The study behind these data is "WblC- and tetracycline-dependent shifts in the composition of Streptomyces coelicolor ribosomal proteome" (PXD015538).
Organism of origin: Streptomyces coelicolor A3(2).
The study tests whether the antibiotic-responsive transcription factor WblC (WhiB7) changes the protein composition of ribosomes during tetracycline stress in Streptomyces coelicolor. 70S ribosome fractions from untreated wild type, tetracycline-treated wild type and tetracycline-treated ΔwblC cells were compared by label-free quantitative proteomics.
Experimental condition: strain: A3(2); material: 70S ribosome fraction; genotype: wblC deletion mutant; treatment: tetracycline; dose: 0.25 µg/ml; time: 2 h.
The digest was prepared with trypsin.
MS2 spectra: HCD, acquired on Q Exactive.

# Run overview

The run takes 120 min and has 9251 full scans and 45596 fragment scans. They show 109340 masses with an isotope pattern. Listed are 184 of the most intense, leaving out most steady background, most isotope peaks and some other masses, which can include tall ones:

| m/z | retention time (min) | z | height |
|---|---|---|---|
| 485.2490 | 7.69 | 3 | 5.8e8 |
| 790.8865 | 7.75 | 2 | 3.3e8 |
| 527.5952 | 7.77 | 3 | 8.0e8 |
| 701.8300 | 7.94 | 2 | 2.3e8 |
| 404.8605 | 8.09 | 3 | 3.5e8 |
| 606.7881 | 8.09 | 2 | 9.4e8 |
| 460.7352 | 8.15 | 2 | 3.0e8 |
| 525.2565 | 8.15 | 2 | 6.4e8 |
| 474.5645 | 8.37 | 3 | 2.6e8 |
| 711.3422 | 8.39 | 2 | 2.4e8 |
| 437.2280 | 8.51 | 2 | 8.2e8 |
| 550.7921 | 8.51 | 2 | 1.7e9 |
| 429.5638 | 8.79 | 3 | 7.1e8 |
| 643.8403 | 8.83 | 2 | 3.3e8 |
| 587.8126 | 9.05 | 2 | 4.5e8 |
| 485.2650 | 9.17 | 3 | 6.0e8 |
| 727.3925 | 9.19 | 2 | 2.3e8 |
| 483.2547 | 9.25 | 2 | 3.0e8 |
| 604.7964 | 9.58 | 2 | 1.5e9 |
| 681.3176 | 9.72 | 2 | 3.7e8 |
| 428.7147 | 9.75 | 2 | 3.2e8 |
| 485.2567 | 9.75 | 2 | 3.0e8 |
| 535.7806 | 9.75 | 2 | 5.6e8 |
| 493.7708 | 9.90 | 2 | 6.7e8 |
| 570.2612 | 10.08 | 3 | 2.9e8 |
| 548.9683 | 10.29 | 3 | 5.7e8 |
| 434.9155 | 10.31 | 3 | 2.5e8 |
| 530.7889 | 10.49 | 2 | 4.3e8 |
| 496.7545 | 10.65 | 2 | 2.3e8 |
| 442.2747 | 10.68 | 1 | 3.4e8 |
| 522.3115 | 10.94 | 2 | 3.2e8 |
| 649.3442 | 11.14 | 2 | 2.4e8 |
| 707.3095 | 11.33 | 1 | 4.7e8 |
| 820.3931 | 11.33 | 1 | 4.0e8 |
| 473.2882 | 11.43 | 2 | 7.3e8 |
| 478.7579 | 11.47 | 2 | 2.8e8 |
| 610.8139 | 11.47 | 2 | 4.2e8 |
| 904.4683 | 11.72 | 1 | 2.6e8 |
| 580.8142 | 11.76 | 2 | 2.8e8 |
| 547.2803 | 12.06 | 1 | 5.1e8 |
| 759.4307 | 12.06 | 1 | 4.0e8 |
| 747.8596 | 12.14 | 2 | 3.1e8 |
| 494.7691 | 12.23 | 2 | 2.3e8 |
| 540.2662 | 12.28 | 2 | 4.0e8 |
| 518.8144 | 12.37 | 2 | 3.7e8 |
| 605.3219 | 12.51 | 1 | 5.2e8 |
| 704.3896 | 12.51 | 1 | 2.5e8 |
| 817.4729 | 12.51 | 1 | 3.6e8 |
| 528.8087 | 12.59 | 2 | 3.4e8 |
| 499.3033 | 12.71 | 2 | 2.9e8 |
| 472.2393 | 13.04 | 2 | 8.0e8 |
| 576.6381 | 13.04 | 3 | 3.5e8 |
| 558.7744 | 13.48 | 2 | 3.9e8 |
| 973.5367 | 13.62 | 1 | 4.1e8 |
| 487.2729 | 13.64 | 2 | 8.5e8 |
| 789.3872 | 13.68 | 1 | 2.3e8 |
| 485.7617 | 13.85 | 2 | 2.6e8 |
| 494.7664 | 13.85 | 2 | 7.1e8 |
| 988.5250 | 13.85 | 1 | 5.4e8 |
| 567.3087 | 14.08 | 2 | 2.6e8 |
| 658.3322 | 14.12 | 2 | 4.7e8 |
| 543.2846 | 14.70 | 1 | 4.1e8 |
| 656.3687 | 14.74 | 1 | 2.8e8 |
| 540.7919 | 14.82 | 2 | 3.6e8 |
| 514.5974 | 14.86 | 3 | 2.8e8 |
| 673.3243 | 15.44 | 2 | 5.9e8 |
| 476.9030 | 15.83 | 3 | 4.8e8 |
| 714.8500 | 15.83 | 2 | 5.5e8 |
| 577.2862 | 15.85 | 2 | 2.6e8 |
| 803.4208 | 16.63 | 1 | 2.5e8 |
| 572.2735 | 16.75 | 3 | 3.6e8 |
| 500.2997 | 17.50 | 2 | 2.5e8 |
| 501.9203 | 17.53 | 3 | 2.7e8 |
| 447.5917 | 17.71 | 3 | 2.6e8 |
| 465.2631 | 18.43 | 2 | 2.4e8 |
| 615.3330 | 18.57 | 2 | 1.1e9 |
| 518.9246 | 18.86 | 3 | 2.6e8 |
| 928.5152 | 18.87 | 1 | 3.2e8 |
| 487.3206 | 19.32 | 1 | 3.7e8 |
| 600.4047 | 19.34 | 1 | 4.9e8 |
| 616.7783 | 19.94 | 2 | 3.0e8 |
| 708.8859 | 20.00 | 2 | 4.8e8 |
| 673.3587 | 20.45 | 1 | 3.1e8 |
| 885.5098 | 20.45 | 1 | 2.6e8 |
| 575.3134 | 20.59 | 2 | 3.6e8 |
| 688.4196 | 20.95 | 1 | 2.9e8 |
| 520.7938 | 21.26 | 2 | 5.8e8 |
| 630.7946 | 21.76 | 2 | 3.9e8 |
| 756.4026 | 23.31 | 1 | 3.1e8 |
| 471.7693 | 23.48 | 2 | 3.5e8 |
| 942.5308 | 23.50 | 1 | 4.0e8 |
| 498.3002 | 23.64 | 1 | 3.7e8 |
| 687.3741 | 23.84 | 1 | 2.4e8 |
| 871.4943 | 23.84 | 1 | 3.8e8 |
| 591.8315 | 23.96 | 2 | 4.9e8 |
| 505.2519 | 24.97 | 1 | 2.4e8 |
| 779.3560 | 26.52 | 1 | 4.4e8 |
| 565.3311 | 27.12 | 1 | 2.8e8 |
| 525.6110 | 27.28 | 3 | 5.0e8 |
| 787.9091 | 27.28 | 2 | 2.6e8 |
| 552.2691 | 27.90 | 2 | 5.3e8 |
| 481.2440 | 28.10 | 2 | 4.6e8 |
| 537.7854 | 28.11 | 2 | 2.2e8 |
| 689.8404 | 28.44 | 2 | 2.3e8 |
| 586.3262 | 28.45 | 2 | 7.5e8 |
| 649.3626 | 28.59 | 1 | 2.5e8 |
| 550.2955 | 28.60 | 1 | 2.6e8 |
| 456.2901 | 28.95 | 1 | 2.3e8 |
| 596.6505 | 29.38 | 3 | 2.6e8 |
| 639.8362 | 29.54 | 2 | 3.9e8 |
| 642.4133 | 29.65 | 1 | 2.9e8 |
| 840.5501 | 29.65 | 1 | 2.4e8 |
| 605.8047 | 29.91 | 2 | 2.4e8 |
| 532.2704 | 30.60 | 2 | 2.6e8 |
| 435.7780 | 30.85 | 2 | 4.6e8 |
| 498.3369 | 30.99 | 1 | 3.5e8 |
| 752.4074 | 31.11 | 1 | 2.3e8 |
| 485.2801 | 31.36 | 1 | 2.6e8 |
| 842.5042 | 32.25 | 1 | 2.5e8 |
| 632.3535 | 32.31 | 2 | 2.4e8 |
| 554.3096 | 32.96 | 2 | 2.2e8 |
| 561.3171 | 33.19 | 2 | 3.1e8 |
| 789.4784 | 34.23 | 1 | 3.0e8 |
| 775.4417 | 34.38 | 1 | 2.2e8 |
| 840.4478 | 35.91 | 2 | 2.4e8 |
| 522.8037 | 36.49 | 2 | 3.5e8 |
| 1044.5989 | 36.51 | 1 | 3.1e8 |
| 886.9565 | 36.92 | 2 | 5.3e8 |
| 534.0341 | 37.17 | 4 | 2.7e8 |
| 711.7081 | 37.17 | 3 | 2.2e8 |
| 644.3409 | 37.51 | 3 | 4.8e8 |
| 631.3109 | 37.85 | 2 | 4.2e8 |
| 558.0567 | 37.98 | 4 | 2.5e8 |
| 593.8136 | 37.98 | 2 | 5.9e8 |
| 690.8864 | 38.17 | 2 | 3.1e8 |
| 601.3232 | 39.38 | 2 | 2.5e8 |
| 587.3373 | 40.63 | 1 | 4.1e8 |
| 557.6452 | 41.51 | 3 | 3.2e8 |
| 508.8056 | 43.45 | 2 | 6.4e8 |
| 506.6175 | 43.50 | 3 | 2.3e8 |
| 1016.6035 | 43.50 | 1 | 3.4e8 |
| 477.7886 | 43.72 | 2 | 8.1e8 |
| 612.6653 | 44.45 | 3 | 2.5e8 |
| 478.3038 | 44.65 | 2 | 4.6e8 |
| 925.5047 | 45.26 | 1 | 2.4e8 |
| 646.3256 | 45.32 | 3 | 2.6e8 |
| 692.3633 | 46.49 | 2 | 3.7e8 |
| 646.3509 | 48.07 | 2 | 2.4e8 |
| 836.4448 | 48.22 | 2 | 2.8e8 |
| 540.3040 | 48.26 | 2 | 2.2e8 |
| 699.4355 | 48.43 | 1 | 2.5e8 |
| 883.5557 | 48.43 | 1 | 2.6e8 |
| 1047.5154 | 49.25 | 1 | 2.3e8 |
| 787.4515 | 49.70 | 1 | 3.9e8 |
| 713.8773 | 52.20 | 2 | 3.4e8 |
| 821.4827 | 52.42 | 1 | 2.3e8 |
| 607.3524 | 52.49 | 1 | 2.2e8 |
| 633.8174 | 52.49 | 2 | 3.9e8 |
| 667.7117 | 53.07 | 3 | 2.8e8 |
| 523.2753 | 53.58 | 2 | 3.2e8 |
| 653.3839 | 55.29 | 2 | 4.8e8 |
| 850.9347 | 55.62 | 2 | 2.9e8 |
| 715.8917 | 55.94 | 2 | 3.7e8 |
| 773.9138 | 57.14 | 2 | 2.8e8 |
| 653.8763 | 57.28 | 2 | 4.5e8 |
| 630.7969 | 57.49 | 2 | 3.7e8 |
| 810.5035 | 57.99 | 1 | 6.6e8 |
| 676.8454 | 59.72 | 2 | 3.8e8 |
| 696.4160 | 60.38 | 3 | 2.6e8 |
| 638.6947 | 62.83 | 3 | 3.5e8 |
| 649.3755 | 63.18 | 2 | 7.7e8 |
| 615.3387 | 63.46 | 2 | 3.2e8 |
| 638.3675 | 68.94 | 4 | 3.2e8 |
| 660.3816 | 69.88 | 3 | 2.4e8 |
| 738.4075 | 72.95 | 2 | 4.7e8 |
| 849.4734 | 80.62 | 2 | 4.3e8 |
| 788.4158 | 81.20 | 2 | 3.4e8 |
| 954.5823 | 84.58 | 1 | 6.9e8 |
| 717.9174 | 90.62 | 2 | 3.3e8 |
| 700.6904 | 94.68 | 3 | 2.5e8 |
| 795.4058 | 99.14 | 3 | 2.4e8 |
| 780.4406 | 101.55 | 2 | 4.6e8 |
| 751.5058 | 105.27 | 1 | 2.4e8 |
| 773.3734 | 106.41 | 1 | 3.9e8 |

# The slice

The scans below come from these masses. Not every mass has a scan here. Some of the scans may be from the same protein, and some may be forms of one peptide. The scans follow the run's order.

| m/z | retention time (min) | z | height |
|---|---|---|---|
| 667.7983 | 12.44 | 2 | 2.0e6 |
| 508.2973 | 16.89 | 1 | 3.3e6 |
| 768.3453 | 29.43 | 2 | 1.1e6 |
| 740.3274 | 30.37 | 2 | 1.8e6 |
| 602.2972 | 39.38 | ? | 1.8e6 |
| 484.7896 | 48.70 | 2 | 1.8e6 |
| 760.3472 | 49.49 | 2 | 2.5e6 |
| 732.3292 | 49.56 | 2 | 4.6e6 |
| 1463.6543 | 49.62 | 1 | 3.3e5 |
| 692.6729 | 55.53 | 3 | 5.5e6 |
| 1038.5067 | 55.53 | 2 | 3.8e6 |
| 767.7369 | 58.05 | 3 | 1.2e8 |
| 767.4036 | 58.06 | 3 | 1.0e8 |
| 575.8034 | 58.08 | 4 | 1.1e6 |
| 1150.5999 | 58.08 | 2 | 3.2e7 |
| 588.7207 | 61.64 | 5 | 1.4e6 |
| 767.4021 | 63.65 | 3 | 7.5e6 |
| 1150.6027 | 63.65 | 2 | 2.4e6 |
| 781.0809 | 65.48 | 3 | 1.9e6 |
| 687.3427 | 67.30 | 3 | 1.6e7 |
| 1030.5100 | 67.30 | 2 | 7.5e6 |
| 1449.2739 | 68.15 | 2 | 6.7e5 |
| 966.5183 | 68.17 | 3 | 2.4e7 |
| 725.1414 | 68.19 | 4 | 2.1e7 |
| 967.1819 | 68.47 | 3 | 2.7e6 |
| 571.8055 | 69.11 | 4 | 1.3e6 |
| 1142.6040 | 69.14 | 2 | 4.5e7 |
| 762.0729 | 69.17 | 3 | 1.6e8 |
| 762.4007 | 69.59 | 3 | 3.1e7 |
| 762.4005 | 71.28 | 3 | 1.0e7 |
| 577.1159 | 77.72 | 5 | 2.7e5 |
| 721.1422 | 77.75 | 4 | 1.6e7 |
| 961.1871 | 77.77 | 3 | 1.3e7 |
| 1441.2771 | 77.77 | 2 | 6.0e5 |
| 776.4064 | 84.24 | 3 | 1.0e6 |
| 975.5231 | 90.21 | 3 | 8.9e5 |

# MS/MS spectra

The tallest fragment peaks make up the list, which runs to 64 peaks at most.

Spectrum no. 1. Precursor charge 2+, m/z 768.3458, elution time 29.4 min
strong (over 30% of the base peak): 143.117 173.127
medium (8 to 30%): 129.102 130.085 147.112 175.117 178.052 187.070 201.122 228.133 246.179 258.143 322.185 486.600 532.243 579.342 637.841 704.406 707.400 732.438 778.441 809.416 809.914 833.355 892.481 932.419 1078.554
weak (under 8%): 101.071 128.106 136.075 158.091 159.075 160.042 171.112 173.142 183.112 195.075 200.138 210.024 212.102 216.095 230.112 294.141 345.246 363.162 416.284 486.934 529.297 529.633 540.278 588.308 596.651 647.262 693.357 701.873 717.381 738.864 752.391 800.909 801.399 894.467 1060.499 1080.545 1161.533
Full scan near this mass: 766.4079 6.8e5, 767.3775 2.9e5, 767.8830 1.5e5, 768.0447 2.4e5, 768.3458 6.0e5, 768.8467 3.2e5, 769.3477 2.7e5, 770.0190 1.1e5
Best match: (+57.02)-LGM(+15.99)TQVWDENNR
How sure: 0.90
Also possible: none
Peaks accounted for: {"143.117": "a(1)", "175.117": "y(1)", "833.355": "y(6)", "228.133": "b(2)", "932.419": "y(7)", "532.243": "y(4)", "171.112": "b(1)", "647.262": "y(5)", "158.091": "y(1)-NH3", "101.071": "immonium Q", "1161.533": "y(9)", "200.138": "a(2)", "540.278": "b(5)-CH4SO"}

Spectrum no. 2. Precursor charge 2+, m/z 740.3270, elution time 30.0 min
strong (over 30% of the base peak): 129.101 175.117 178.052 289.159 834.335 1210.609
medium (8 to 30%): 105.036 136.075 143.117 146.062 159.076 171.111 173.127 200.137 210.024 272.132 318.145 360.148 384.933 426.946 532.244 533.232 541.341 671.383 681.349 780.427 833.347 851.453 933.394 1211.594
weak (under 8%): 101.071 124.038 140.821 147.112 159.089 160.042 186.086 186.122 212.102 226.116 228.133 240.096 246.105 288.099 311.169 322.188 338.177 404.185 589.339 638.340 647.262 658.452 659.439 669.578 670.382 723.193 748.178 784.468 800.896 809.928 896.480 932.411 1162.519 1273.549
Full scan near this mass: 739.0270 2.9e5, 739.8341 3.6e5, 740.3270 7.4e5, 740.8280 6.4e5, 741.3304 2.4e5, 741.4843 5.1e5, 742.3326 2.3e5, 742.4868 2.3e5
Best match: LGM(+15.99)TQVWDEN(+0.98)NR
How sure: 0.95
Also possible: none
Peaks accounted for: {"289.159": "y(2)", "834.335": "y(6)", "175.117": "y(1)", "533.232": "y(4)", "143.117": "a(2)", "933.394": "y(7)", "171.111": "b(2)", "272.132": "y(2)-NH3", "318.145": "b(3)", "101.071": "immonium Q", "404.185": "y(3)", "159.089": "immonium W"}

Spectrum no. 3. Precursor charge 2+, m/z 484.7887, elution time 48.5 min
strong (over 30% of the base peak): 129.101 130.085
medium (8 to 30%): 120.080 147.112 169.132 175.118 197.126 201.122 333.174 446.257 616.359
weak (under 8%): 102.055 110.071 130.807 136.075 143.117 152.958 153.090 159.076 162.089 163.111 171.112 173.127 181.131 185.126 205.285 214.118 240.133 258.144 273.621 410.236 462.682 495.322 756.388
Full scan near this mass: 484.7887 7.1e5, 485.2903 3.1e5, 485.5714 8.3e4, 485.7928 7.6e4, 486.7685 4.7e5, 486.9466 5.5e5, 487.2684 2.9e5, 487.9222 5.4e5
Best match: (-17.03)-QIKGILGEK
How sure: 0.90
Also possible: none
Peaks accounted for: {"129.101": "y(1)-H2O", "130.085": "y(1)-NH3", "197.126": "a(2)", "616.359": "y(6)", "147.112": "y(1)", "333.174": "y(3)", "446.257": "y(4)", "258.144": "y(2)-H2O", "410.236": "b(4)", "102.055": "immonium E"}

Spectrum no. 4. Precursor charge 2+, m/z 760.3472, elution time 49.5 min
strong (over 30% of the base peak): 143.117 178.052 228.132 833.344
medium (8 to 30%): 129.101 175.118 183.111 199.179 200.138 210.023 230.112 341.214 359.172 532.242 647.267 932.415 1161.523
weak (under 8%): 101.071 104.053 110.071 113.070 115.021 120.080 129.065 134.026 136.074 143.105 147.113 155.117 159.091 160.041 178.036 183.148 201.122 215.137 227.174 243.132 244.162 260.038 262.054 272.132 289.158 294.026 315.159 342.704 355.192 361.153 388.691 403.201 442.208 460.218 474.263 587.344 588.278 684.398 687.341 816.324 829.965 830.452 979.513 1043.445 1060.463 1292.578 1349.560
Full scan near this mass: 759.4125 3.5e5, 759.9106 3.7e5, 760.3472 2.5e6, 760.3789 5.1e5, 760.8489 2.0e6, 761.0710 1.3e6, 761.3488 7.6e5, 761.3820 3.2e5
Relative to scan 1, the neutral mass is about 16.00 Da lighter. Recurring here: scan 1's b(2), y(1), y(4), y(5), y(6), y(7) and y(9).
Best match: (+57.02)-LGMTQVWDENNR
How sure: 0.75
Also possible: another sequence or form, probability 0.25
Peaks accounted for: {"143.117": "a(1)", "228.132": "b(2)", "833.344": "y(6)", "932.415": "y(7)", "532.242": "y(4)", "175.118": "y(1)", "200.138": "a(2)", "647.267": "y(5)", "1161.523": "y(9)", "230.112": "internal TQ", "359.172": "b(3)", "403.201": "y(3)", "1349.560": "y(11)", "104.053": "immonium M", "159.091": "immonium W", "1043.445": "y(8)-NH3", "1060.463": "y(8)", "588.278": "b(5)", "460.218": "b(4)", "816.324": "y(6)-NH3", "272.132": "y(2)-NH3", "289.158": "y(2)", "361.153": "internal MTQ", "442.208": "b(4)-H2O", "687.341": "b(6)", "101.071": "immonium Q"}

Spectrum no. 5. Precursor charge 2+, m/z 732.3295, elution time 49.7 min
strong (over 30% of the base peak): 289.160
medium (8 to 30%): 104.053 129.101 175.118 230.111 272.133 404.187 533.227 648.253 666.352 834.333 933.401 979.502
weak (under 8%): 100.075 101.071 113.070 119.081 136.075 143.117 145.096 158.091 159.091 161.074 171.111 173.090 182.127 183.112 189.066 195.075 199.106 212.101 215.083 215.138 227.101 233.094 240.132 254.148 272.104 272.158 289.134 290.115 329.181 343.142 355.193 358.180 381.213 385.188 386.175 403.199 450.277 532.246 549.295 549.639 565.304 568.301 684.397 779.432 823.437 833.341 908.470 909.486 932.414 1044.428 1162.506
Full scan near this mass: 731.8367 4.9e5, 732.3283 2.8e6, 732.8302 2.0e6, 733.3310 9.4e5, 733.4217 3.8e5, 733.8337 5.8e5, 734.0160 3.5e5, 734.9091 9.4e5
Compared with scan 2, the neutral mass is about 15.99 Da lighter. Shared peaks include that scan's b(2), y(1), y(2), y(3), y(4), y(6) and y(7).
Best match: LGMTQVWDEN(+0.98)NR
How sure: 0.98
Also possible: none
Peaks accounted for: {"289.160": "y(2)", "834.333": "y(6)", "104.053": "immonium M", "175.118": "y(1)", "533.227": "y(4)", "272.133": "y(2)-NH3", "933.401": "y(7)", "230.111": "internal TQ", "648.253": "y(5)", "404.187": "y(3)", "1162.506": "y(9)", "272.104": "internal GMT-H2O", "159.091": "immonium W", "171.111": "b(2)", "212.101": "internal TQ-H2O", "1044.428": "y(8)-NH3", "233.094": "internal MT", "385.188": "b(4)-H2O", "215.083": "internal MT-H2O", "101.071": "immonium Q", "403.199": "b(4)", "158.091": "y(1)-NH3", "329.181": "internal TQV", "143.117": "a(2)", "290.115": "internal GMT", "189.066": "internal GM", "386.175": "y(3)-H2O", "161.074": "internal GM-CO"}

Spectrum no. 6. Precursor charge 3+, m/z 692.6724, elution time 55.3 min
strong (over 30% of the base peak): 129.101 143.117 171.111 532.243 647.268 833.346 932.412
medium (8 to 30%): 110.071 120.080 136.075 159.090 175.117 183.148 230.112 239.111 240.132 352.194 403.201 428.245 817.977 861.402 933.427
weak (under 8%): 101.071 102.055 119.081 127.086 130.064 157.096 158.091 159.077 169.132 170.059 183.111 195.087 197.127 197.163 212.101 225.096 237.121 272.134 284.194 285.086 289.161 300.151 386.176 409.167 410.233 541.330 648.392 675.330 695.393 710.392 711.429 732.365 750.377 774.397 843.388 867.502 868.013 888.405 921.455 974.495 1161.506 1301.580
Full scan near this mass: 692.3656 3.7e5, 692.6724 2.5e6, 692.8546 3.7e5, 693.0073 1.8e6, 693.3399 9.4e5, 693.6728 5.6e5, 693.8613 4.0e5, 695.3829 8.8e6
Against scan 1, this peptide measures about 540.32 Da heavier. Recurring here: scan 1's y(1), y(4), y(5), y(6) and y(7). Shifted by that mass: that scan's b(1) to 711.429 (b(7) here).
Best match: GILGEKLGM(+15.99)TQVWDENNR
How sure: 0.99
Also possible: none
Peaks accounted for: {"143.117": "a(2)", "833.346": "y(6)", "932.412": "y(7)", "532.243": "y(4)", "647.268": "y(5)", "171.111": "b(2)", "175.117": "y(1)", "159.090": "immonium W", "403.201": "y(3)", "428.245": "internal LGEK", "230.112": "internal TQ", "101.071": "immonium Q", "272.134": "y(2)-NH3", "1301.580": "y(11)-CH4SO", "158.091": "y(1)-NH3", "888.405": "y(15)-NH3^2", "212.101": "internal TQ-H2O", "289.161": "y(2)", "386.176": "y(3)-NH3", "300.151": "internal LGE", "284.194": "b(3)", "102.055": "immonium E", "711.429": "b(7)"}

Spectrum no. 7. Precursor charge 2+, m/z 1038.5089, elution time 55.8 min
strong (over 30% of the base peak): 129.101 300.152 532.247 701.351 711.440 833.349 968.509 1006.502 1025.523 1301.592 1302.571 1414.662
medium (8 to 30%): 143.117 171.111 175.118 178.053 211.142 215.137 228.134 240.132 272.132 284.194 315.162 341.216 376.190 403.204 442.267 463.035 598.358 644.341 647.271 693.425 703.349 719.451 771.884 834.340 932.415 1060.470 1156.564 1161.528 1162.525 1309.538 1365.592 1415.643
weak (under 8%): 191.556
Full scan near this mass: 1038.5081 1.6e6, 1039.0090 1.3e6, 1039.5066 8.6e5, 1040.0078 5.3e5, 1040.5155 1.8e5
Same neutral mass as scan 6, at another charge and at about the same time. Shared peaks include scan 6's b(3), b(7), y(1), y(3), y(4), y(5), y(6) and y(7).
Best match: GILGEKLGM(+15.99)TQVWDENNR
How sure: 0.99
Also possible: none
Peaks accounted for: {"1006.502": "precursor-CH4SO^2", "532.247": "y(4)", "711.440": "b(7)", "833.349": "y(6)", "300.152": "internal LGE", "1414.662": "y(12)-CH4SO", "143.117": "a(2)", "171.111": "b(2)", "1060.470": "y(8)", "693.425": "b(7)-H2O", "647.271": "y(5)", "1365.592": "y(11)", "1162.525": "y(9) iso1", "284.194": "b(3)", "1161.528": "y(9)", "175.118": "y(1)", "315.162": "internal GEK", "272.132": "y(2)-NH3", "932.415": "y(7)", "598.358": "b(6)", "341.216": "b(4)", "403.204": "y(3)"}

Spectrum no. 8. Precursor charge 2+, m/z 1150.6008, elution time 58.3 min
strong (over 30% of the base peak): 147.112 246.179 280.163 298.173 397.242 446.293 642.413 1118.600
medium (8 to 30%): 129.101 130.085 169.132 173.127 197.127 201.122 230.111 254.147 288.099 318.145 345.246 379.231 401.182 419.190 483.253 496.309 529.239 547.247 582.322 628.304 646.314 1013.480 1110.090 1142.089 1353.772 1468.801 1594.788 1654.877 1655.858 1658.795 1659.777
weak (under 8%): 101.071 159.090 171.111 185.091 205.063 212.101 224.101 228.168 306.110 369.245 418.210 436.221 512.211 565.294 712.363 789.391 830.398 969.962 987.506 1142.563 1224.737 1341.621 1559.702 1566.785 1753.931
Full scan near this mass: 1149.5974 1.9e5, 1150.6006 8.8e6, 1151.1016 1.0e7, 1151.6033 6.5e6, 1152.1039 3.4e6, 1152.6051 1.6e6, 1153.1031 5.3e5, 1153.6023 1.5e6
Compared with scan 2, the neutral mass is about 820.55 Da heavier. Recurring here: that scan's b(2) and b(3). Moved by the same mass: that scan's y(3) to 1224.737 (y(11) here), y(4) to 1353.772 (y(12) here), y(6) to 1654.877 (y(14) here), y(7) to 1753.931 (y(15) here).
Best match: LGM(+15.99)TQVWDENNRVVPVTVVK
How sure: 0.99
Also possible: none
Peaks accounted for: {"642.413": "y(6)", "1118.600": "precursor-CH4SO^2", "280.163": "internal PVT-H2O", "246.179": "y(2)", "298.173": "internal PVT", "147.112": "y(1)", "446.293": "y(4)", "397.242": "internal VPVT", "1658.795": "b(14)", "197.127": "internal VP", "129.101": "y(1)-H2O", "1594.788": "b(14)-CH4SO", "169.132": "internal VP-CO", "1654.877": "y(14)", "130.085": "y(1)-NH3", "318.145": "b(3)", "646.314": "b(6)", "582.322": "b(6)-CH4SO", "496.309": "internal PVTVV", "345.246": "y(3)", "547.247": "b(5)", "1353.772": "y(12)", "254.147": "b(3)-CH4SO", "201.122": "internal VT", "173.127": "internal VT-CO", "529.239": "b(5)-H2O", "628.304": "b(6)-H2O", "230.111": "internal TQ", "1142.089": "precursor-NH3^2", "288.099": "internal GM(+15.99)T-H2O", "1468.801": "y(13)", "401.182": "b(4)-H2O", "483.253": "b(5)-CH4SO", "419.190": "b(4)", "228.168": "y(2)-H2O", "159.090": "immonium W", "306.110": "internal GM(+15.99)T", "1224.737": "y(11)", "212.101": "internal TQ-H2O", "1753.931": "y(15)", "205.063": "internal GM(+15.99)", "171.111": "b(2)", "969.962": "b(17)-NH3^2", "1559.702": "b(13)", "101.071": "immonium Q"}

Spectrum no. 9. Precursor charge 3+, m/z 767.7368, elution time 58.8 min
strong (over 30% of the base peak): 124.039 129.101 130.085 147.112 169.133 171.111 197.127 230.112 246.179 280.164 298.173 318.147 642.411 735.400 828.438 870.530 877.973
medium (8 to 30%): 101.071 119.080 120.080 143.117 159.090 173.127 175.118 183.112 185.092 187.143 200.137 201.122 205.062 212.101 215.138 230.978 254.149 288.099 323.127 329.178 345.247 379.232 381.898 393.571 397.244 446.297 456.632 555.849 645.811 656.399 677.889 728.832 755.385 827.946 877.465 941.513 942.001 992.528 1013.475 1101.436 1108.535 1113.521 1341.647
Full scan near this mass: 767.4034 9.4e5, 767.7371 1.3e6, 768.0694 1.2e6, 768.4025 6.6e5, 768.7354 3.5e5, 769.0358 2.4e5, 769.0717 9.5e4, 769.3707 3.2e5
Compared with scan 8, this peptide measures about 1.00 Da heavier. Shared peaks include scan 8's b(2), b(3), y(1), y(2), y(3), y(4) and y(6).
Best match: LGM(+15.99)TQVWDEN(+0.98)NRVVPVTVVK
How sure: 0.75
Also possible: LGM(+15.99)TQVWDENN(+0.98)RVVPVTVVK, probability 0.10; another sequence or form, probability 0.15
The site of the modification is ambiguous.
Peaks accounted for (top candidate): {"129.101": "y(1)-H2O", "147.112": "y(1)", "280.164": "internal PVT-H2O", "130.085": "y(1)-NH3", "246.179": "y(2)", "828.438": "y(14)^2", "642.411": "y(6)", "298.173": "internal PVT", "169.133": "internal VP-CO", "230.112": "internal TQ", "197.127": "internal VP", "877.973": "y(15)^2", "171.111": "b(2)", "735.400": "y(13)^2", "318.147": "b(3)", "201.122": "internal VT", "173.127": "y(3)^2", "446.297": "y(4)", "345.247": "y(3)", "942.001": "y(16)^2", "212.101": "internal TQ-H2O", "555.849": "y(10)^2", "159.090": "immonium W", "254.149": "b(3)-CH4SO", "143.117": "a(2)", "101.071": "immonium Q", "677.889": "y(12)^2", "205.062": "internal GM(+15.99)", "992.528": "y(17)^2", "397.244": "internal VPVT", "183.112": "internal VT-H2O", "329.178": "internal TQV", "215.138": "y(4)-NH3^2"}

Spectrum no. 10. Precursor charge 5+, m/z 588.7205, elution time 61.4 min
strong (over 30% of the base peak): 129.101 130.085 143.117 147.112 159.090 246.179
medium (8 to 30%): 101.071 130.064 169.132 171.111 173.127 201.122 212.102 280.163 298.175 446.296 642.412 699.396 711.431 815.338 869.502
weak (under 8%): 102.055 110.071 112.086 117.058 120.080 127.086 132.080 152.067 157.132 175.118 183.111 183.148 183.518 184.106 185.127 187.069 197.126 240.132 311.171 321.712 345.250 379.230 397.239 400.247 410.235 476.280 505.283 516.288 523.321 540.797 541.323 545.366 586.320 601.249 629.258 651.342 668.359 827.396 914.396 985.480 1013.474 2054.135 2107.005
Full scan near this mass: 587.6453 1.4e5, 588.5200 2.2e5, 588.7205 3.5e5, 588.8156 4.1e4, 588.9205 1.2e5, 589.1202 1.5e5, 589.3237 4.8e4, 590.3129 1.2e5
Against scan 8, the neutral mass is about 639.38 Da heavier. Recurring here: that scan's y(1), y(2), y(3), y(4) and y(6).
Best match: GILGEK(+42.01)LGM(+15.99)TQVWDENNRVVPVTVVK
How sure: 0.90
Also possible: none
Peaks accounted for: {"129.101": "y(1)-H2O", "143.117": "a(2)", "246.179": "y(2)", "147.112": "y(1)", "159.090": "immonium W", "130.085": "y(1)-NH3", "171.111": "b(2)", "446.296": "y(4)", "201.122": "internal VT", "101.071": "immonium Q", "173.127": "y(3)^2", "280.163": "internal PVT-H2O", "642.412": "y(6)", "169.132": "internal VP-CO", "298.175": "internal PVT", "197.126": "internal VP", "183.111": "internal VT-H2O", "112.086": "immonium R-NH3", "187.069": "internal GE", "321.712": "y(6)^2", "397.239": "internal VPVT", "545.366": "y(5)", "102.055": "immonium E", "345.250": "y(3)"}

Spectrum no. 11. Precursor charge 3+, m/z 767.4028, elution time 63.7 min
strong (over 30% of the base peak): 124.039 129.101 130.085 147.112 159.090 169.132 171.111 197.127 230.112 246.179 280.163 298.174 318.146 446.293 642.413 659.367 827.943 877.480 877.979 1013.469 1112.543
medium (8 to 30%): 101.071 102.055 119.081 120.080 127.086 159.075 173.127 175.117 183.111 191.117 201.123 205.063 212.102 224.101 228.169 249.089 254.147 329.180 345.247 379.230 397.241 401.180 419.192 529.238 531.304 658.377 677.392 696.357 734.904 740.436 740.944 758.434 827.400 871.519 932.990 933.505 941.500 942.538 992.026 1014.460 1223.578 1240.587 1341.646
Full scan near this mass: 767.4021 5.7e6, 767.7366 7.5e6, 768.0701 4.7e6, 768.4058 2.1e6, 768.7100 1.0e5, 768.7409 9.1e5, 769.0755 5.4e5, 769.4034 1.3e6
Same neutral mass as scan 8, in a different charge state, but 5 min later. Shared peaks include that scan's b(2), b(3), b(4), y(1), y(2), y(3), y(4) and y(6).
Best match: LGM(+15.99)TQVWDENNRVVPVTVVK
How sure: 0.99
Also possible: none
Peaks accounted for: {"280.163": "internal PVT-H2O", "129.101": "y(1)-H2O", "147.112": "y(1)", "827.943": "y(14)^2", "130.085": "y(1)-NH3", "246.179": "y(2)", "642.413": "y(6)", "877.979": "y(15)^2 iso1", "298.174": "internal PVT", "877.480": "y(15)^2", "171.111": "b(2)", "318.146": "b(3)", "159.090": "immonium W", "446.293": "y(4)", "254.147": "b(3)-CH4SO", "397.241": "internal VPVT", "677.392": "y(12)^2", "992.026": "y(17)^2", "734.904": "y(13)^2", "345.247": "y(3)", "401.180": "b(4)-H2O", "101.071": "immonium Q", "329.180": "internal TQV", "941.500": "y(16)^2", "173.127": "y(3)^2", "932.990": "y(16)-NH3^2", "228.169": "y(2)-H2O", "529.238": "b(5)-H2O", "102.055": "immonium E", "419.192": "b(4)"}

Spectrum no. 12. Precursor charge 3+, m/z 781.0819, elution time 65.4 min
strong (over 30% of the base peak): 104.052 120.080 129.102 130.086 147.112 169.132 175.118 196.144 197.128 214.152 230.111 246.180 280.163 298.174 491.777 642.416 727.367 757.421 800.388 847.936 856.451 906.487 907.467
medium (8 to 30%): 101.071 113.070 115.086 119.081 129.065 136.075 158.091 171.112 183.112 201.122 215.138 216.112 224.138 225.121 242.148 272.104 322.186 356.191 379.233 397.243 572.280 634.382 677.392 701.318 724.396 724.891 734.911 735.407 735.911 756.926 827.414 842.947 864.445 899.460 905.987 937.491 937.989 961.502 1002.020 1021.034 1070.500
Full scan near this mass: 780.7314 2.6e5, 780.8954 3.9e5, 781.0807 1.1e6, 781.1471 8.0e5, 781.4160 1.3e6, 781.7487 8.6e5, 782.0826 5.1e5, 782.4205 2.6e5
Best match: LGMTQVWD(+57.02)ENNRVVPVTVVK
How sure: 0.30
Also possible: LGMTQVWDE(+57.02)NNRVVPVTVVK, probability 0.05; another sequence or form, probability 0.65
The site of the modification is ambiguous.
Peaks accounted for (top candidate): {"129.102": "y(1)-H2O", "847.936": "y(14)-NH3^2", "104.052": "immonium M", "856.451": "y(14)^2", "147.112": "y(1)", "906.487": "y(15)^2 iso1", "280.163": "internal PVT-H2O", "642.416": "y(6)", "246.180": "y(2)", "298.174": "internal PVT", "130.086": "y(1)-NH3", "905.987": "y(15)^2", "101.071": "immonium Q", "171.112": "b(2)", "961.502": "y(16)-NH3^2", "397.243": "internal VPVT", "677.392": "y(12)^2", "215.138": "y(4)-NH3^2"}

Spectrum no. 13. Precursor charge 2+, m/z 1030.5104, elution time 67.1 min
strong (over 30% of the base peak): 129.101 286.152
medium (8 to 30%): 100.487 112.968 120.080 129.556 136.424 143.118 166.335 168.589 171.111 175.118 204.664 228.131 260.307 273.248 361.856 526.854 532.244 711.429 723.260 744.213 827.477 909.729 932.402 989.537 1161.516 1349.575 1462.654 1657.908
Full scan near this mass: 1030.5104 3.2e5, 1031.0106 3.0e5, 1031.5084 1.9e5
Relative to scan 6, this peptide measures about 15.99 Da lighter. The peaks in common include scan 6's b(2), b(7), y(1), y(4) and y(7).
Best match: GILGEKLGMTQVWDENNR
How sure: 0.90
Also possible: none
Peaks accounted for: {"1349.575": "y(11)", "1161.516": "y(9)", "1462.654": "y(12)", "932.402": "y(7)", "711.429": "b(7)", "143.118": "a(2)", "171.111": "b(2)", "532.244": "y(4)", "175.118": "y(1)"}

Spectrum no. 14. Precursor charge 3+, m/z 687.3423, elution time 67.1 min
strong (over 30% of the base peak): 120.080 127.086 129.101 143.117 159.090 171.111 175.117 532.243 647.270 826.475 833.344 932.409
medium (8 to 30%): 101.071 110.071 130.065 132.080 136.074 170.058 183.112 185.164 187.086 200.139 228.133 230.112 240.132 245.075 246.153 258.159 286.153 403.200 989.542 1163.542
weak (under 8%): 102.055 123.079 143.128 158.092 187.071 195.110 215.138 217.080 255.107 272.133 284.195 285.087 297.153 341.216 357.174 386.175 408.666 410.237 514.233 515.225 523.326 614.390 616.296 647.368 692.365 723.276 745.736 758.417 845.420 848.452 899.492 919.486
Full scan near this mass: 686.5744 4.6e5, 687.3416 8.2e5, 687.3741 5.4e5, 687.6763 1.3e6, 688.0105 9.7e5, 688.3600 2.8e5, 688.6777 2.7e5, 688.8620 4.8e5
The same neutral mass as scan 13, in a different charge state and at about the same time. The peaks in common include scan 13's b(2), y(1), y(4) and y(7).
Best match: GILGEKLGMTQVWDENNR
How sure: 0.99
Also possible: none
Peaks accounted for: {"833.344": "y(6)", "143.117": "a(2)", "647.270": "y(5)", "159.090": "immonium W", "532.243": "y(4)", "932.409": "y(7)", "175.117": "y(1)", "171.111": "b(2)", "403.200": "y(3)", "228.133": "internal QV", "258.159": "internal VW-CO", "286.153": "internal VW", "101.071": "immonium Q", "200.139": "internal QV-CO", "245.075": "internal DE", "230.112": "internal TQ", "899.492": "b(9)", "102.055": "immonium E", "408.666": "y(6)-NH3^2", "272.133": "y(2)-NH3", "158.092": "y(1)-NH3", "187.071": "internal GE", "386.175": "y(3)-NH3", "514.233": "y(4)-H2O", "341.216": "b(4)", "284.195": "b(3)", "217.080": "internal DE-CO"}

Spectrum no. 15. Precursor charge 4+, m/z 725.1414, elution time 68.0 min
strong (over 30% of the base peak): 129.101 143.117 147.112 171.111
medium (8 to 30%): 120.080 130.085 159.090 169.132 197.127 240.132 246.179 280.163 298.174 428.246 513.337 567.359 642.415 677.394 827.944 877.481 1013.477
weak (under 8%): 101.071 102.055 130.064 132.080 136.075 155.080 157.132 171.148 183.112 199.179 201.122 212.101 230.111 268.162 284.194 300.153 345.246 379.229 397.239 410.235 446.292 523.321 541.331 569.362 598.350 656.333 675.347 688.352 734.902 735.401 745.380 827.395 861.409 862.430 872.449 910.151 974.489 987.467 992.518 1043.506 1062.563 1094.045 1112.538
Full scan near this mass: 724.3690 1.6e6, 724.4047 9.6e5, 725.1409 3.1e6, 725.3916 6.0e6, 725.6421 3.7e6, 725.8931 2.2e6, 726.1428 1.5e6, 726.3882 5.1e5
Compared with scan 10, this peptide measures about 42.03 Da lighter. Shared peaks include scan 10's b(2), y(1), y(2), y(3), y(4) and y(6).
Best match: GILGEKLGM(+15.99)TQVWDENNRVVPVTVVK
How sure: 0.99
Also possible: none
Peaks accounted for: {"143.117": "a(2)", "129.101": "y(1)-H2O", "171.111": "b(2)", "147.112": "y(1)", "280.163": "internal PVT-H2O", "246.179": "y(2)", "130.085": "y(1)-NH3", "827.944": "y(14)^2", "642.415": "y(6)", "298.174": "internal PVT", "159.090": "immonium W", "428.246": "internal LGEK", "197.127": "internal VP", "677.394": "y(12)^2", "169.132": "internal VP-CO", "877.481": "y(15)^2", "735.401": "y(13)^2 iso1", "397.239": "internal VPVT", "212.101": "internal TQ-H2O", "201.122": "internal VT", "446.292": "y(4)", "101.071": "immonium Q", "284.194": "b(3)", "230.111": "internal TQ", "345.246": "y(3)", "300.153": "internal LGE", "1094.045": "y(19)^2", "734.902": "y(13)^2", "102.055": "immonium E", "183.112": "internal VT-H2O", "598.350": "b(6)"}

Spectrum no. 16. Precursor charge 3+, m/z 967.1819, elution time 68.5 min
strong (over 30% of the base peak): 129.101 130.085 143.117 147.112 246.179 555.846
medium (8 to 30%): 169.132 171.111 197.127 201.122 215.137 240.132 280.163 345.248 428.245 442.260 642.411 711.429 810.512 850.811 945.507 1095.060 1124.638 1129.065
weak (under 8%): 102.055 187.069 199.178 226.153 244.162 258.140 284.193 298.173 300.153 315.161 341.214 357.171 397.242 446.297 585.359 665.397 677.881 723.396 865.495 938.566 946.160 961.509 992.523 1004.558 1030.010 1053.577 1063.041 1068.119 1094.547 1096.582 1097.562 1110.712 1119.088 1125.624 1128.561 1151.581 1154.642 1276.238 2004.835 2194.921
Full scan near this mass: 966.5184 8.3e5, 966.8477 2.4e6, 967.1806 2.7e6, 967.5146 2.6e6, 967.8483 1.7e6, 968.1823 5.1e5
Best match: GILGEKLGM(+15.99)TQVWDEN(+0.98)NRVVPVTVVK with an M+1 precursor
How sure: 0.75
Also possible: GILGEKLGM(+15.99)TQVWDENN(+0.98)RVVPVTVVK with an M+1 precursor, probability 0.15
Peaks accounted for (top candidate): {"129.101": "y(1)-H2O", "147.112": "y(1)", "246.179": "y(2)", "555.846": "y(10)^2", "130.085": "y(1)-NH3", "143.117": "a(2)", "171.111": "b(2)", "642.411": "y(6)", "240.132": "internal EK-H2O", "711.429": "b(7)", "280.163": "internal PVT-H2O", "945.507": "precursor-CH4SO^3", "197.127": "internal VP", "215.137": "y(4)-NH3^2", "201.122": "internal VT", "169.132": "internal VP-CO", "428.245": "internal LGEK", "345.248": "y(3)", "1129.065": "b(20)^2", "298.173": "internal PVT", "677.881": "y(12)^2", "284.193": "b(3)", "300.153": "internal LGE", "992.523": "y(17)^2", "446.297": "y(4)", "187.069": "internal GE", "1094.547": "y(19)^2", "397.242": "internal VPVT", "1110.712": "y(10)", "258.140": "internal EK", "1030.010": "b(18)^2", "341.214": "b(4)", "102.055": "immonium E", "315.161": "internal GEK"}

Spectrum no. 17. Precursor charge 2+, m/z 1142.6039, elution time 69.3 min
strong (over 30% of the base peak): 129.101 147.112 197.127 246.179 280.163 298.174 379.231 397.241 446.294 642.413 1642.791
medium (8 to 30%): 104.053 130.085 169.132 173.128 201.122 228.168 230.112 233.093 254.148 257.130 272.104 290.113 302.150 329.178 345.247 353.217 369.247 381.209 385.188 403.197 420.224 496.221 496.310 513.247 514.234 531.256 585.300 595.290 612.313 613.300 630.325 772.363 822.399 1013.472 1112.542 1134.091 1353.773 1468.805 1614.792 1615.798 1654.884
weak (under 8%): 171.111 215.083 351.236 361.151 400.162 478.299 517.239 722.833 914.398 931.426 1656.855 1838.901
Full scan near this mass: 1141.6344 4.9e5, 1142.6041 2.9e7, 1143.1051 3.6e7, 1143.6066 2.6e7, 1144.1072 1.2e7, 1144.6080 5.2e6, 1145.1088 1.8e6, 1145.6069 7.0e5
Compared with scan 11, the neutral mass is about 15.99 Da lighter. The peaks in common include that scan's b(2), y(1), y(2), y(3), y(4) and y(6). Shifted by that mass: scan 11's b(3) to 302.150, b(4) to 403.197.
Best match: LGMTQVWDENNRVVPVTVVK
How sure: 0.99
Also possible: none
Peaks accounted for: {"642.413": "y(6)", "280.163": "internal PVT-H2O", "1642.791": "b(14)", "246.179": "y(2)", "298.174": "internal PVT", "147.112": "y(1)", "446.294": "y(4)", "397.241": "internal VPVT", "129.101": "y(1)-H2O", "197.127": "internal VP", "169.132": "internal VP-CO", "104.053": "immonium M", "230.112": "internal TQ", "130.085": "y(1)-NH3", "201.122": "internal VT", "1654.884": "y(14)", "630.325": "b(6)", "531.256": "b(5)", "385.188": "b(4)-H2O", "496.310": "internal PVTVV", "345.247": "y(3)", "1615.798": "a(14) iso1", "1353.773": "y(12)", "272.104": "internal GMT-H2O", "173.128": "internal VT-CO", "513.247": "b(5)-H2O", "1468.805": "y(13)", "772.363": "b(13)^2", "403.197": "b(4)", "613.300": "b(6)-NH3", "1134.091": "precursor-NH3^2", "612.313": "b(6)-H2O", "1614.792": "a(14)", "233.093": "internal MT", "514.234": "b(5)-NH3", "329.178": "internal TQV", "290.113": "internal GMT", "302.150": "b(3)", "228.168": "y(2)-H2O", "722.833": "b(12)^2", "931.426": "b(8)", "171.111": "b(2)", "215.083": "internal MT-H2O", "914.398": "b(8)-NH3", "361.151": "internal MTQ", "1838.901": "b(16)"}

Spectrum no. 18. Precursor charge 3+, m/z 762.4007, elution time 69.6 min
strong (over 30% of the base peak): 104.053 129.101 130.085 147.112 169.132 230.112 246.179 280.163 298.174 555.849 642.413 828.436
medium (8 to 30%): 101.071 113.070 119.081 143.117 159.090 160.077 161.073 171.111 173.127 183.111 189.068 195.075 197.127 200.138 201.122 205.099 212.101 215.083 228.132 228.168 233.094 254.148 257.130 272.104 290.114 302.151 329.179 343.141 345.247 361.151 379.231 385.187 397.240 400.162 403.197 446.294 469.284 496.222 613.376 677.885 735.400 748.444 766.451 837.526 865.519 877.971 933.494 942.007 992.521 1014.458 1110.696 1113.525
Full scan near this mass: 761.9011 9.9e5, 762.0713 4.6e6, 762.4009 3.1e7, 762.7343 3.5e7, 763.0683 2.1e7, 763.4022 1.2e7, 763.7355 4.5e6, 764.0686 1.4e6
Compared with scan 17, this peptide measures about 0.99 Da heavier. Recurring here: scan 17's b(2), b(3), b(4), y(1), y(2), y(3), y(4) and y(6).
Best match: LGMTQVWDEN(+0.98)NRVVPVTVVK
How sure: 0.98
Also possible: none
Peaks accounted for: {"104.053": "immonium M", "147.112": "y(1)", "246.179": "y(2)", "555.849": "y(10)^2", "129.101": "y(1)-H2O", "230.112": "internal TQ", "130.085": "y(1)-NH3", "280.163": "internal PVT-H2O", "642.413": "y(6)", "828.436": "y(14)^2", "169.132": "internal VP-CO", "298.174": "internal PVT", "197.127": "internal VP", "159.090": "immonium W", "171.111": "b(2)", "272.104": "internal GMT-H2O", "877.971": "y(15)^2", "446.294": "y(4)", "1110.696": "y(10)", "290.114": "internal GMT", "469.284": "internal NRVV", "677.885": "y(12)^2", "183.111": "internal VT-H2O", "201.122": "internal VT", "233.094": "internal MT", "345.247": "y(3)", "101.071": "immonium Q", "397.240": "internal VPVT", "200.138": "internal QV-CO", "385.187": "b(4)-H2O", "329.179": "internal TQV", "215.083": "internal MT-H2O", "212.101": "internal TQ-H2O", "189.068": "internal GM", "161.073": "internal GM-CO", "403.197": "b(4)", "992.521": "y(17)^2", "735.400": "y(13)^2", "302.151": "b(3)", "173.127": "y(3)^2", "228.168": "y(2)-H2O", "228.132": "internal QV", "205.099": "internal MT-CO", "942.007": "y(16)^2", "343.141": "internal MTQ-H2O", "361.151": "internal MTQ", "933.494": "y(16)-NH3^2", "143.117": "a(2)"}

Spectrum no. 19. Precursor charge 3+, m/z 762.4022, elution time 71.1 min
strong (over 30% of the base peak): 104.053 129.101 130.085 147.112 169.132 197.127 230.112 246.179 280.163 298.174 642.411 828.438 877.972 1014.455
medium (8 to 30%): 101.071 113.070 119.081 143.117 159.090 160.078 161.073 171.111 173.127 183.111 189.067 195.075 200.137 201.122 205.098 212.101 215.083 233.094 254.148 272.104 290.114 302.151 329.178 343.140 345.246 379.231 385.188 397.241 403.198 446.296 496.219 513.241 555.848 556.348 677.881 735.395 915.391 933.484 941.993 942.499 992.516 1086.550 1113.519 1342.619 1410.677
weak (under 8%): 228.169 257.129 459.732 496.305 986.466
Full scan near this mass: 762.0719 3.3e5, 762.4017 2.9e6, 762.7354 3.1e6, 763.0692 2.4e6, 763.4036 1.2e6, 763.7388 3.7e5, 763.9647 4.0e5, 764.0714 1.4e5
The same precursor as scan 18. The peaks in common include scan 18's y(6), y(10)^2, y(12)^2, y(13)^2, y(14)^2, y(15)^2, y(16)^2 and y(17)^2.
Best match: LGMTQVWDEN(+0.98)NRVVPVTVVK
How sure: 0.80
Also possible: LGMTQVWDENN(+0.98)RVVPVTVVK, probability 0.15
The site of the modification is ambiguous.
Peaks accounted for (top candidate): {"104.053": "immonium M", "147.112": "y(1)", "280.163": "internal PVT-H2O", "129.101": "y(1)-H2O", "246.179": "y(2)", "828.438": "y(14)^2", "130.085": "y(1)-NH3", "230.112": "internal TQ", "642.411": "y(6)", "298.174": "internal PVT", "169.132": "internal VP-CO", "197.127": "internal VP", "877.972": "y(15)^2", "446.296": "y(4)", "171.111": "b(2)", "159.090": "immonium W", "992.516": "y(17)^2", "272.104": "internal GMT-H2O", "205.098": "internal MT-CO", "942.499": "y(16)^2 iso1", "215.083": "internal MT-H2O", "201.122": "internal VT", "933.484": "y(16)-NH3^2", "677.881": "y(12)^2", "556.348": "y(10)^2 iso1", "101.071": "immonium Q", "183.111": "internal VT-H2O", "233.094": "internal MT", "345.246": "y(3)", "735.395": "y(13)^2", "189.067": "internal GM", "161.073": "internal GM-CO", "403.198": "b(4)", "385.188": "b(4)-H2O", "329.178": "internal TQV", "290.114": "internal GMT", "555.848": "y(10)^2", "302.151": "b(3)", "173.127": "y(3)^2", "941.993": "y(16)^2", "143.117": "a(2)", "212.101": "internal TQ-H2O", "513.241": "b(5)-H2O", "397.241": "internal VPVT", "1086.550": "y(19)^2", "496.305": "internal PVTVV", "228.169": "y(2)-H2O"}

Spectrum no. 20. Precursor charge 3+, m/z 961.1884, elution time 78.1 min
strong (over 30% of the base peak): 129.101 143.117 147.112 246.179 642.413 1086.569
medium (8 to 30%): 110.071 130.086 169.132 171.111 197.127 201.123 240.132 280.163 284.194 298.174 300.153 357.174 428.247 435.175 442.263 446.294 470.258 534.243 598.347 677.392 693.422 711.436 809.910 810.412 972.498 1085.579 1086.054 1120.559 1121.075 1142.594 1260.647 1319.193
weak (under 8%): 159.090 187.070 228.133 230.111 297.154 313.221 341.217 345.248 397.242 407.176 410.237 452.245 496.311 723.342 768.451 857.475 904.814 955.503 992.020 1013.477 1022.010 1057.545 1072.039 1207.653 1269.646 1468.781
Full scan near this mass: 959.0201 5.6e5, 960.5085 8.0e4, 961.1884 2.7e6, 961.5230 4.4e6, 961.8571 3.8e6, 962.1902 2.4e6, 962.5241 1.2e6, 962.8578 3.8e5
Relative to scan 15, the neutral mass is about 15.99 Da lighter. Recurring here: that scan's b(3), b(6), y(1), y(2), y(3), y(4), y(6) and y(12)^2. Shifted by that mass, divided by the ion's charge: scan 15's y(19)^2 to 1086.054.
Best match: GILGEKLGMTQVWDENNRVVPVTVVK
How sure: 0.99
Also possible: none
Peaks accounted for: {"129.101": "y(1)-H2O", "147.112": "y(1)", "143.117": "a(2)", "642.413": "y(6)", "246.179": "y(2)", "130.086": "y(1)-NH3", "171.111": "b(2)", "711.436": "b(7)", "280.163": "internal PVT-H2O", "446.294": "y(4)", "298.174": "internal PVT", "197.127": "internal VP", "1142.594": "y(20)^2", "693.422": "b(7)-H2O", "1086.054": "y(19)^2", "470.258": "b(5)", "169.132": "internal VP-CO", "677.392": "y(12)^2", "428.247": "internal LGEK", "1120.559": "b(20)^2", "442.263": "a(5)", "300.153": "internal LGE", "284.194": "b(3)", "1260.647": "b(23)-NH3^2", "201.123": "internal VT", "598.347": "b(6)", "496.311": "internal PVTVV", "1057.545": "y(18)^2", "397.242": "internal VPVT", "187.070": "internal GE", "1468.781": "y(13)", "452.245": "b(5)-H2O", "313.221": "a(4)", "992.020": "y(17)^2", "230.111": "internal TQ", "341.217": "b(4)", "159.090": "immonium W", "768.451": "b(8)", "345.248": "y(3)", "955.503": "precursor-NH3^3", "228.133": "internal QV"}

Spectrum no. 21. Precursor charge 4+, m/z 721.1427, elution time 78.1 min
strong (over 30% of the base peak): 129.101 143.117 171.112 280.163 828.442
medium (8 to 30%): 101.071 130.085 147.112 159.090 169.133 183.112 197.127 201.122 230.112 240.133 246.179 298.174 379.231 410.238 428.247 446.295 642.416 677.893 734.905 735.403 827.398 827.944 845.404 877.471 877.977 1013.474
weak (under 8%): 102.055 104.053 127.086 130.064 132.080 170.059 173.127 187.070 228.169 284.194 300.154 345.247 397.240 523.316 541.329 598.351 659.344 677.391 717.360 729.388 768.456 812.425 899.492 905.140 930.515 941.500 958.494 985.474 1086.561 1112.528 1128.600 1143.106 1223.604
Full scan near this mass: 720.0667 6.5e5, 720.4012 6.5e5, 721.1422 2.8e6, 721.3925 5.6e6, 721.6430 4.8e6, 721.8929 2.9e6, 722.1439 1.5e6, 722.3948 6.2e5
Same neutral mass as scan 20, in a different charge state and at about the same time. Recurring here: that scan's b(6), b(8), y(1), y(2), y(3), y(4), y(6) and y(12)^2.
Best match: GILGEKLGMTQVWDENNRVVPVTVVK
How sure: 0.99
Also possible: none
Peaks accounted for: {"143.117": "a(2)", "129.101": "y(1)-H2O", "828.442": "y(14)^2 iso1", "171.112": "b(2)", "280.163": "internal PVT-H2O", "147.112": "y(1)", "246.179": "y(2)", "827.944": "y(14)^2", "159.090": "immonium W", "130.085": "y(1)-NH3", "642.416": "y(6)", "735.403": "y(13)^2 iso1", "169.133": "internal VP-CO", "877.977": "y(15)^2 iso1", "298.174": "internal PVT", "197.127": "internal VP", "428.247": "internal LGEK", "101.071": "immonium Q", "446.295": "y(4)", "201.122": "internal VT", "677.893": "y(12)^2 iso1", "230.112": "internal TQ", "734.905": "y(13)^2", "183.112": "internal VT-H2O", "877.471": "y(15)^2", "1128.600": "b(11)", "173.127": "y(3)^2", "677.391": "y(12)^2", "345.247": "y(3)", "397.240": "internal VPVT", "104.053": "immonium M", "768.456": "b(8)", "187.070": "internal GE", "941.500": "y(16)^2", "300.154": "internal LGE", "899.492": "b(9)", "228.169": "y(2)-H2O", "598.351": "b(6)", "284.194": "b(3)", "102.055": "immonium E"}

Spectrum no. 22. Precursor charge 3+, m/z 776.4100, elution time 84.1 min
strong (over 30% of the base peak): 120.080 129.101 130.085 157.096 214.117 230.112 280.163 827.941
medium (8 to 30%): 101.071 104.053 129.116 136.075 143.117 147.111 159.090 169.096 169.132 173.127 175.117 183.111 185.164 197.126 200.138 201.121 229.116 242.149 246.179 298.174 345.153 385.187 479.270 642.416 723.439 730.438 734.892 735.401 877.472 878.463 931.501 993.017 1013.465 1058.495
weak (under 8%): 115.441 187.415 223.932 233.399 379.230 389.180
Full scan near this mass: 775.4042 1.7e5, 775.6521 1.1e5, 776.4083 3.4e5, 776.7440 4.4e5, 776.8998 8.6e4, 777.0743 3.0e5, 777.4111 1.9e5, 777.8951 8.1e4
Best match: (+43.01)-LGMTQVWDENNRVVPVTVVK
How sure: 0.40
Also possible: another sequence or form, probability 0.60
Peaks accounted for: {"129.101": "a(1)", "214.117": "b(2)", "280.163": "internal PVT-H2O", "230.112": "internal TQ", "157.096": "b(1)", "130.085": "y(1)-NH3", "827.941": "y(14)^2", "147.111": "y(1)", "104.053": "immonium M", "169.132": "internal VP-CO", "246.179": "y(2)", "298.174": "internal PVT", "197.126": "internal VP", "642.416": "y(6)", "877.472": "y(15)^2", "201.121": "internal VT", "159.090": "immonium W", "734.892": "y(13)^2", "345.153": "b(3)", "173.127": "y(3)^2", "101.071": "immonium Q", "183.111": "internal VT-H2O"}

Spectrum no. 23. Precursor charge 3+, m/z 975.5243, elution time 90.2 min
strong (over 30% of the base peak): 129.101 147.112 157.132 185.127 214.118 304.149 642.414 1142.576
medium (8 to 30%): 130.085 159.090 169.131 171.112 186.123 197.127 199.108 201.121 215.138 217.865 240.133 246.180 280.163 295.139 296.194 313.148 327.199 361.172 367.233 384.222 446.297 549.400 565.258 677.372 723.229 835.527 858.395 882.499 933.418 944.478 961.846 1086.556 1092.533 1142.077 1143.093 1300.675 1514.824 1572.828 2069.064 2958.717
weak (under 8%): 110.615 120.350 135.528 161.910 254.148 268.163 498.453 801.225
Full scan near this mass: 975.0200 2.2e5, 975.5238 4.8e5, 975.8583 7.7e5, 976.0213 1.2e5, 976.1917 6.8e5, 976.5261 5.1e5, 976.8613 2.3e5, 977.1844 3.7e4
Best match: (+43.01)-GILGEKLGMTQVWDENNRVVPVTVVK
How sure: 0.40
Also possible: another sequence or form, probability 0.60
Peaks accounted for: {"129.101": "y(1)-H2O", "214.118": "b(2)", "147.112": "y(1)", "642.414": "y(6)", "130.085": "y(1)-NH3", "246.180": "y(2)", "327.199": "b(3)", "384.222": "b(4)", "159.090": "immonium W", "296.194": "internal VVP", "1142.077": "b(20)^2", "215.138": "y(4)-NH3^2", "1092.533": "b(19)^2", "446.297": "y(4)", "186.123": "a(2)"}

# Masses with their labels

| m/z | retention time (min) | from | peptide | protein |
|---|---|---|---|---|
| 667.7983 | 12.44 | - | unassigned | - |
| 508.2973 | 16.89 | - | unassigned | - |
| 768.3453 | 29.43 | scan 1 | (+57.02)-LGM(+15.99)TQVWDENNR | rplC |
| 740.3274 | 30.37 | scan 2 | LGM(+15.99)TQVWDEN(+0.98)NR | rplC |
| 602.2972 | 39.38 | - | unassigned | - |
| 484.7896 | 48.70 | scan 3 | (-17.03)-QIKGILGEK | rplC |
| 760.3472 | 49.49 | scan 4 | (+57.02)-LGMTQVWDENNR (uncertain) | rplC, if the peptide is right |
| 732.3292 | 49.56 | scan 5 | LGMTQVWDEN(+0.98)NR | rplC |
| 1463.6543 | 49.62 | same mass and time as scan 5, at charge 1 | LGMTQVWDEN(+0.98)NR | rplC |
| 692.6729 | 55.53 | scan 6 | GILGEKLGM(+15.99)TQVWDENNR | rplC |
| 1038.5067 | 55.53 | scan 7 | GILGEKLGM(+15.99)TQVWDENNR | rplC |
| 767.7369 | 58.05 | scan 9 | LGM(+15.99)TQVWDEN(+0.98)NRVVPVTVVK (site uncertain) | rplC |
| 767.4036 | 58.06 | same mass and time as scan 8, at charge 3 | LGM(+15.99)TQVWDENNRVVPVTVVK | rplC |
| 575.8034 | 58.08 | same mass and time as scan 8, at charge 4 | LGM(+15.99)TQVWDENNRVVPVTVVK | rplC |
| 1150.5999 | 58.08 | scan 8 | LGM(+15.99)TQVWDENNRVVPVTVVK | rplC |
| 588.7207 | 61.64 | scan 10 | GILGEK(+42.01)LGM(+15.99)TQVWDENNRVVPVTVVK | rplC |
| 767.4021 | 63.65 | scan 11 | LGM(+15.99)TQVWDENNRVVPVTVVK | rplC |
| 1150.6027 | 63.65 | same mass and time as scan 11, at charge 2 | LGM(+15.99)TQVWDENNRVVPVTVVK | rplC |
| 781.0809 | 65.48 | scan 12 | LGMTQVWD(+57.02)ENNRVVPVTVVK (only a guess) | rplC, if the peptide is right |
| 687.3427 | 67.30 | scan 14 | GILGEKLGMTQVWDENNR | rplC |
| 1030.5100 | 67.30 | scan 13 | GILGEKLGMTQVWDENNR | rplC |
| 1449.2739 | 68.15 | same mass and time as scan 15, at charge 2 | GILGEKLGM(+15.99)TQVWDENNRVVPVTVVK | rplC |
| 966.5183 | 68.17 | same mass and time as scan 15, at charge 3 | GILGEKLGM(+15.99)TQVWDENNRVVPVTVVK | rplC |
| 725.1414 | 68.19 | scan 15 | GILGEKLGM(+15.99)TQVWDENNRVVPVTVVK | rplC |
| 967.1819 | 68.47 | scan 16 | GILGEKLGM(+15.99)TQVWDEN(+0.98)NRVVPVTVVK with an M+1 precursor (uncertain) | rplC |
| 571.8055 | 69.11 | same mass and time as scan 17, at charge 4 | LGMTQVWDENNRVVPVTVVK | rplC |
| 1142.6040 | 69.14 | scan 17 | LGMTQVWDENNRVVPVTVVK | rplC |
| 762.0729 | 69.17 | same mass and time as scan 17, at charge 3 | LGMTQVWDENNRVVPVTVVK | rplC |
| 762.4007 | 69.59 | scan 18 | LGMTQVWDEN(+0.98)NRVVPVTVVK | rplC |
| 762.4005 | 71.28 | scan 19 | LGMTQVWDEN(+0.98)NRVVPVTVVK (site uncertain) | rplC |
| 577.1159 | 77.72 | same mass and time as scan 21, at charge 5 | GILGEKLGMTQVWDENNRVVPVTVVK | rplC |
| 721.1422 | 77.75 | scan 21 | GILGEKLGMTQVWDENNRVVPVTVVK | rplC |
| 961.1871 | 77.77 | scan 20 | GILGEKLGMTQVWDENNRVVPVTVVK | rplC |
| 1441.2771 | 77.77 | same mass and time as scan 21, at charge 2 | GILGEKLGMTQVWDENNRVVPVTVVK | rplC |
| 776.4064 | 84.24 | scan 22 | (+43.01)-LGMTQVWDENNRVVPVTVVK (only a guess) | rplC, if the peptide is right |
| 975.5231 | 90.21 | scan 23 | (+43.01)-GILGEKLGMTQVWDENNRVVPVTVVK (only a guess) | rplC, if the peptide is right |

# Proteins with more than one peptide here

- Scans 1, 2, 3, 5, 6, 7, 8, 9, 10, 11, 13, 14, 15, 16, 17, 18, 19, 20 and 21: 5 peptides of Large ribosomal subunit protein uL3 (rplC, Q9L0E0). These scans cover residues 4-32 of its 214 residues. Scans 4, 12, 22 and 23 may belong here too.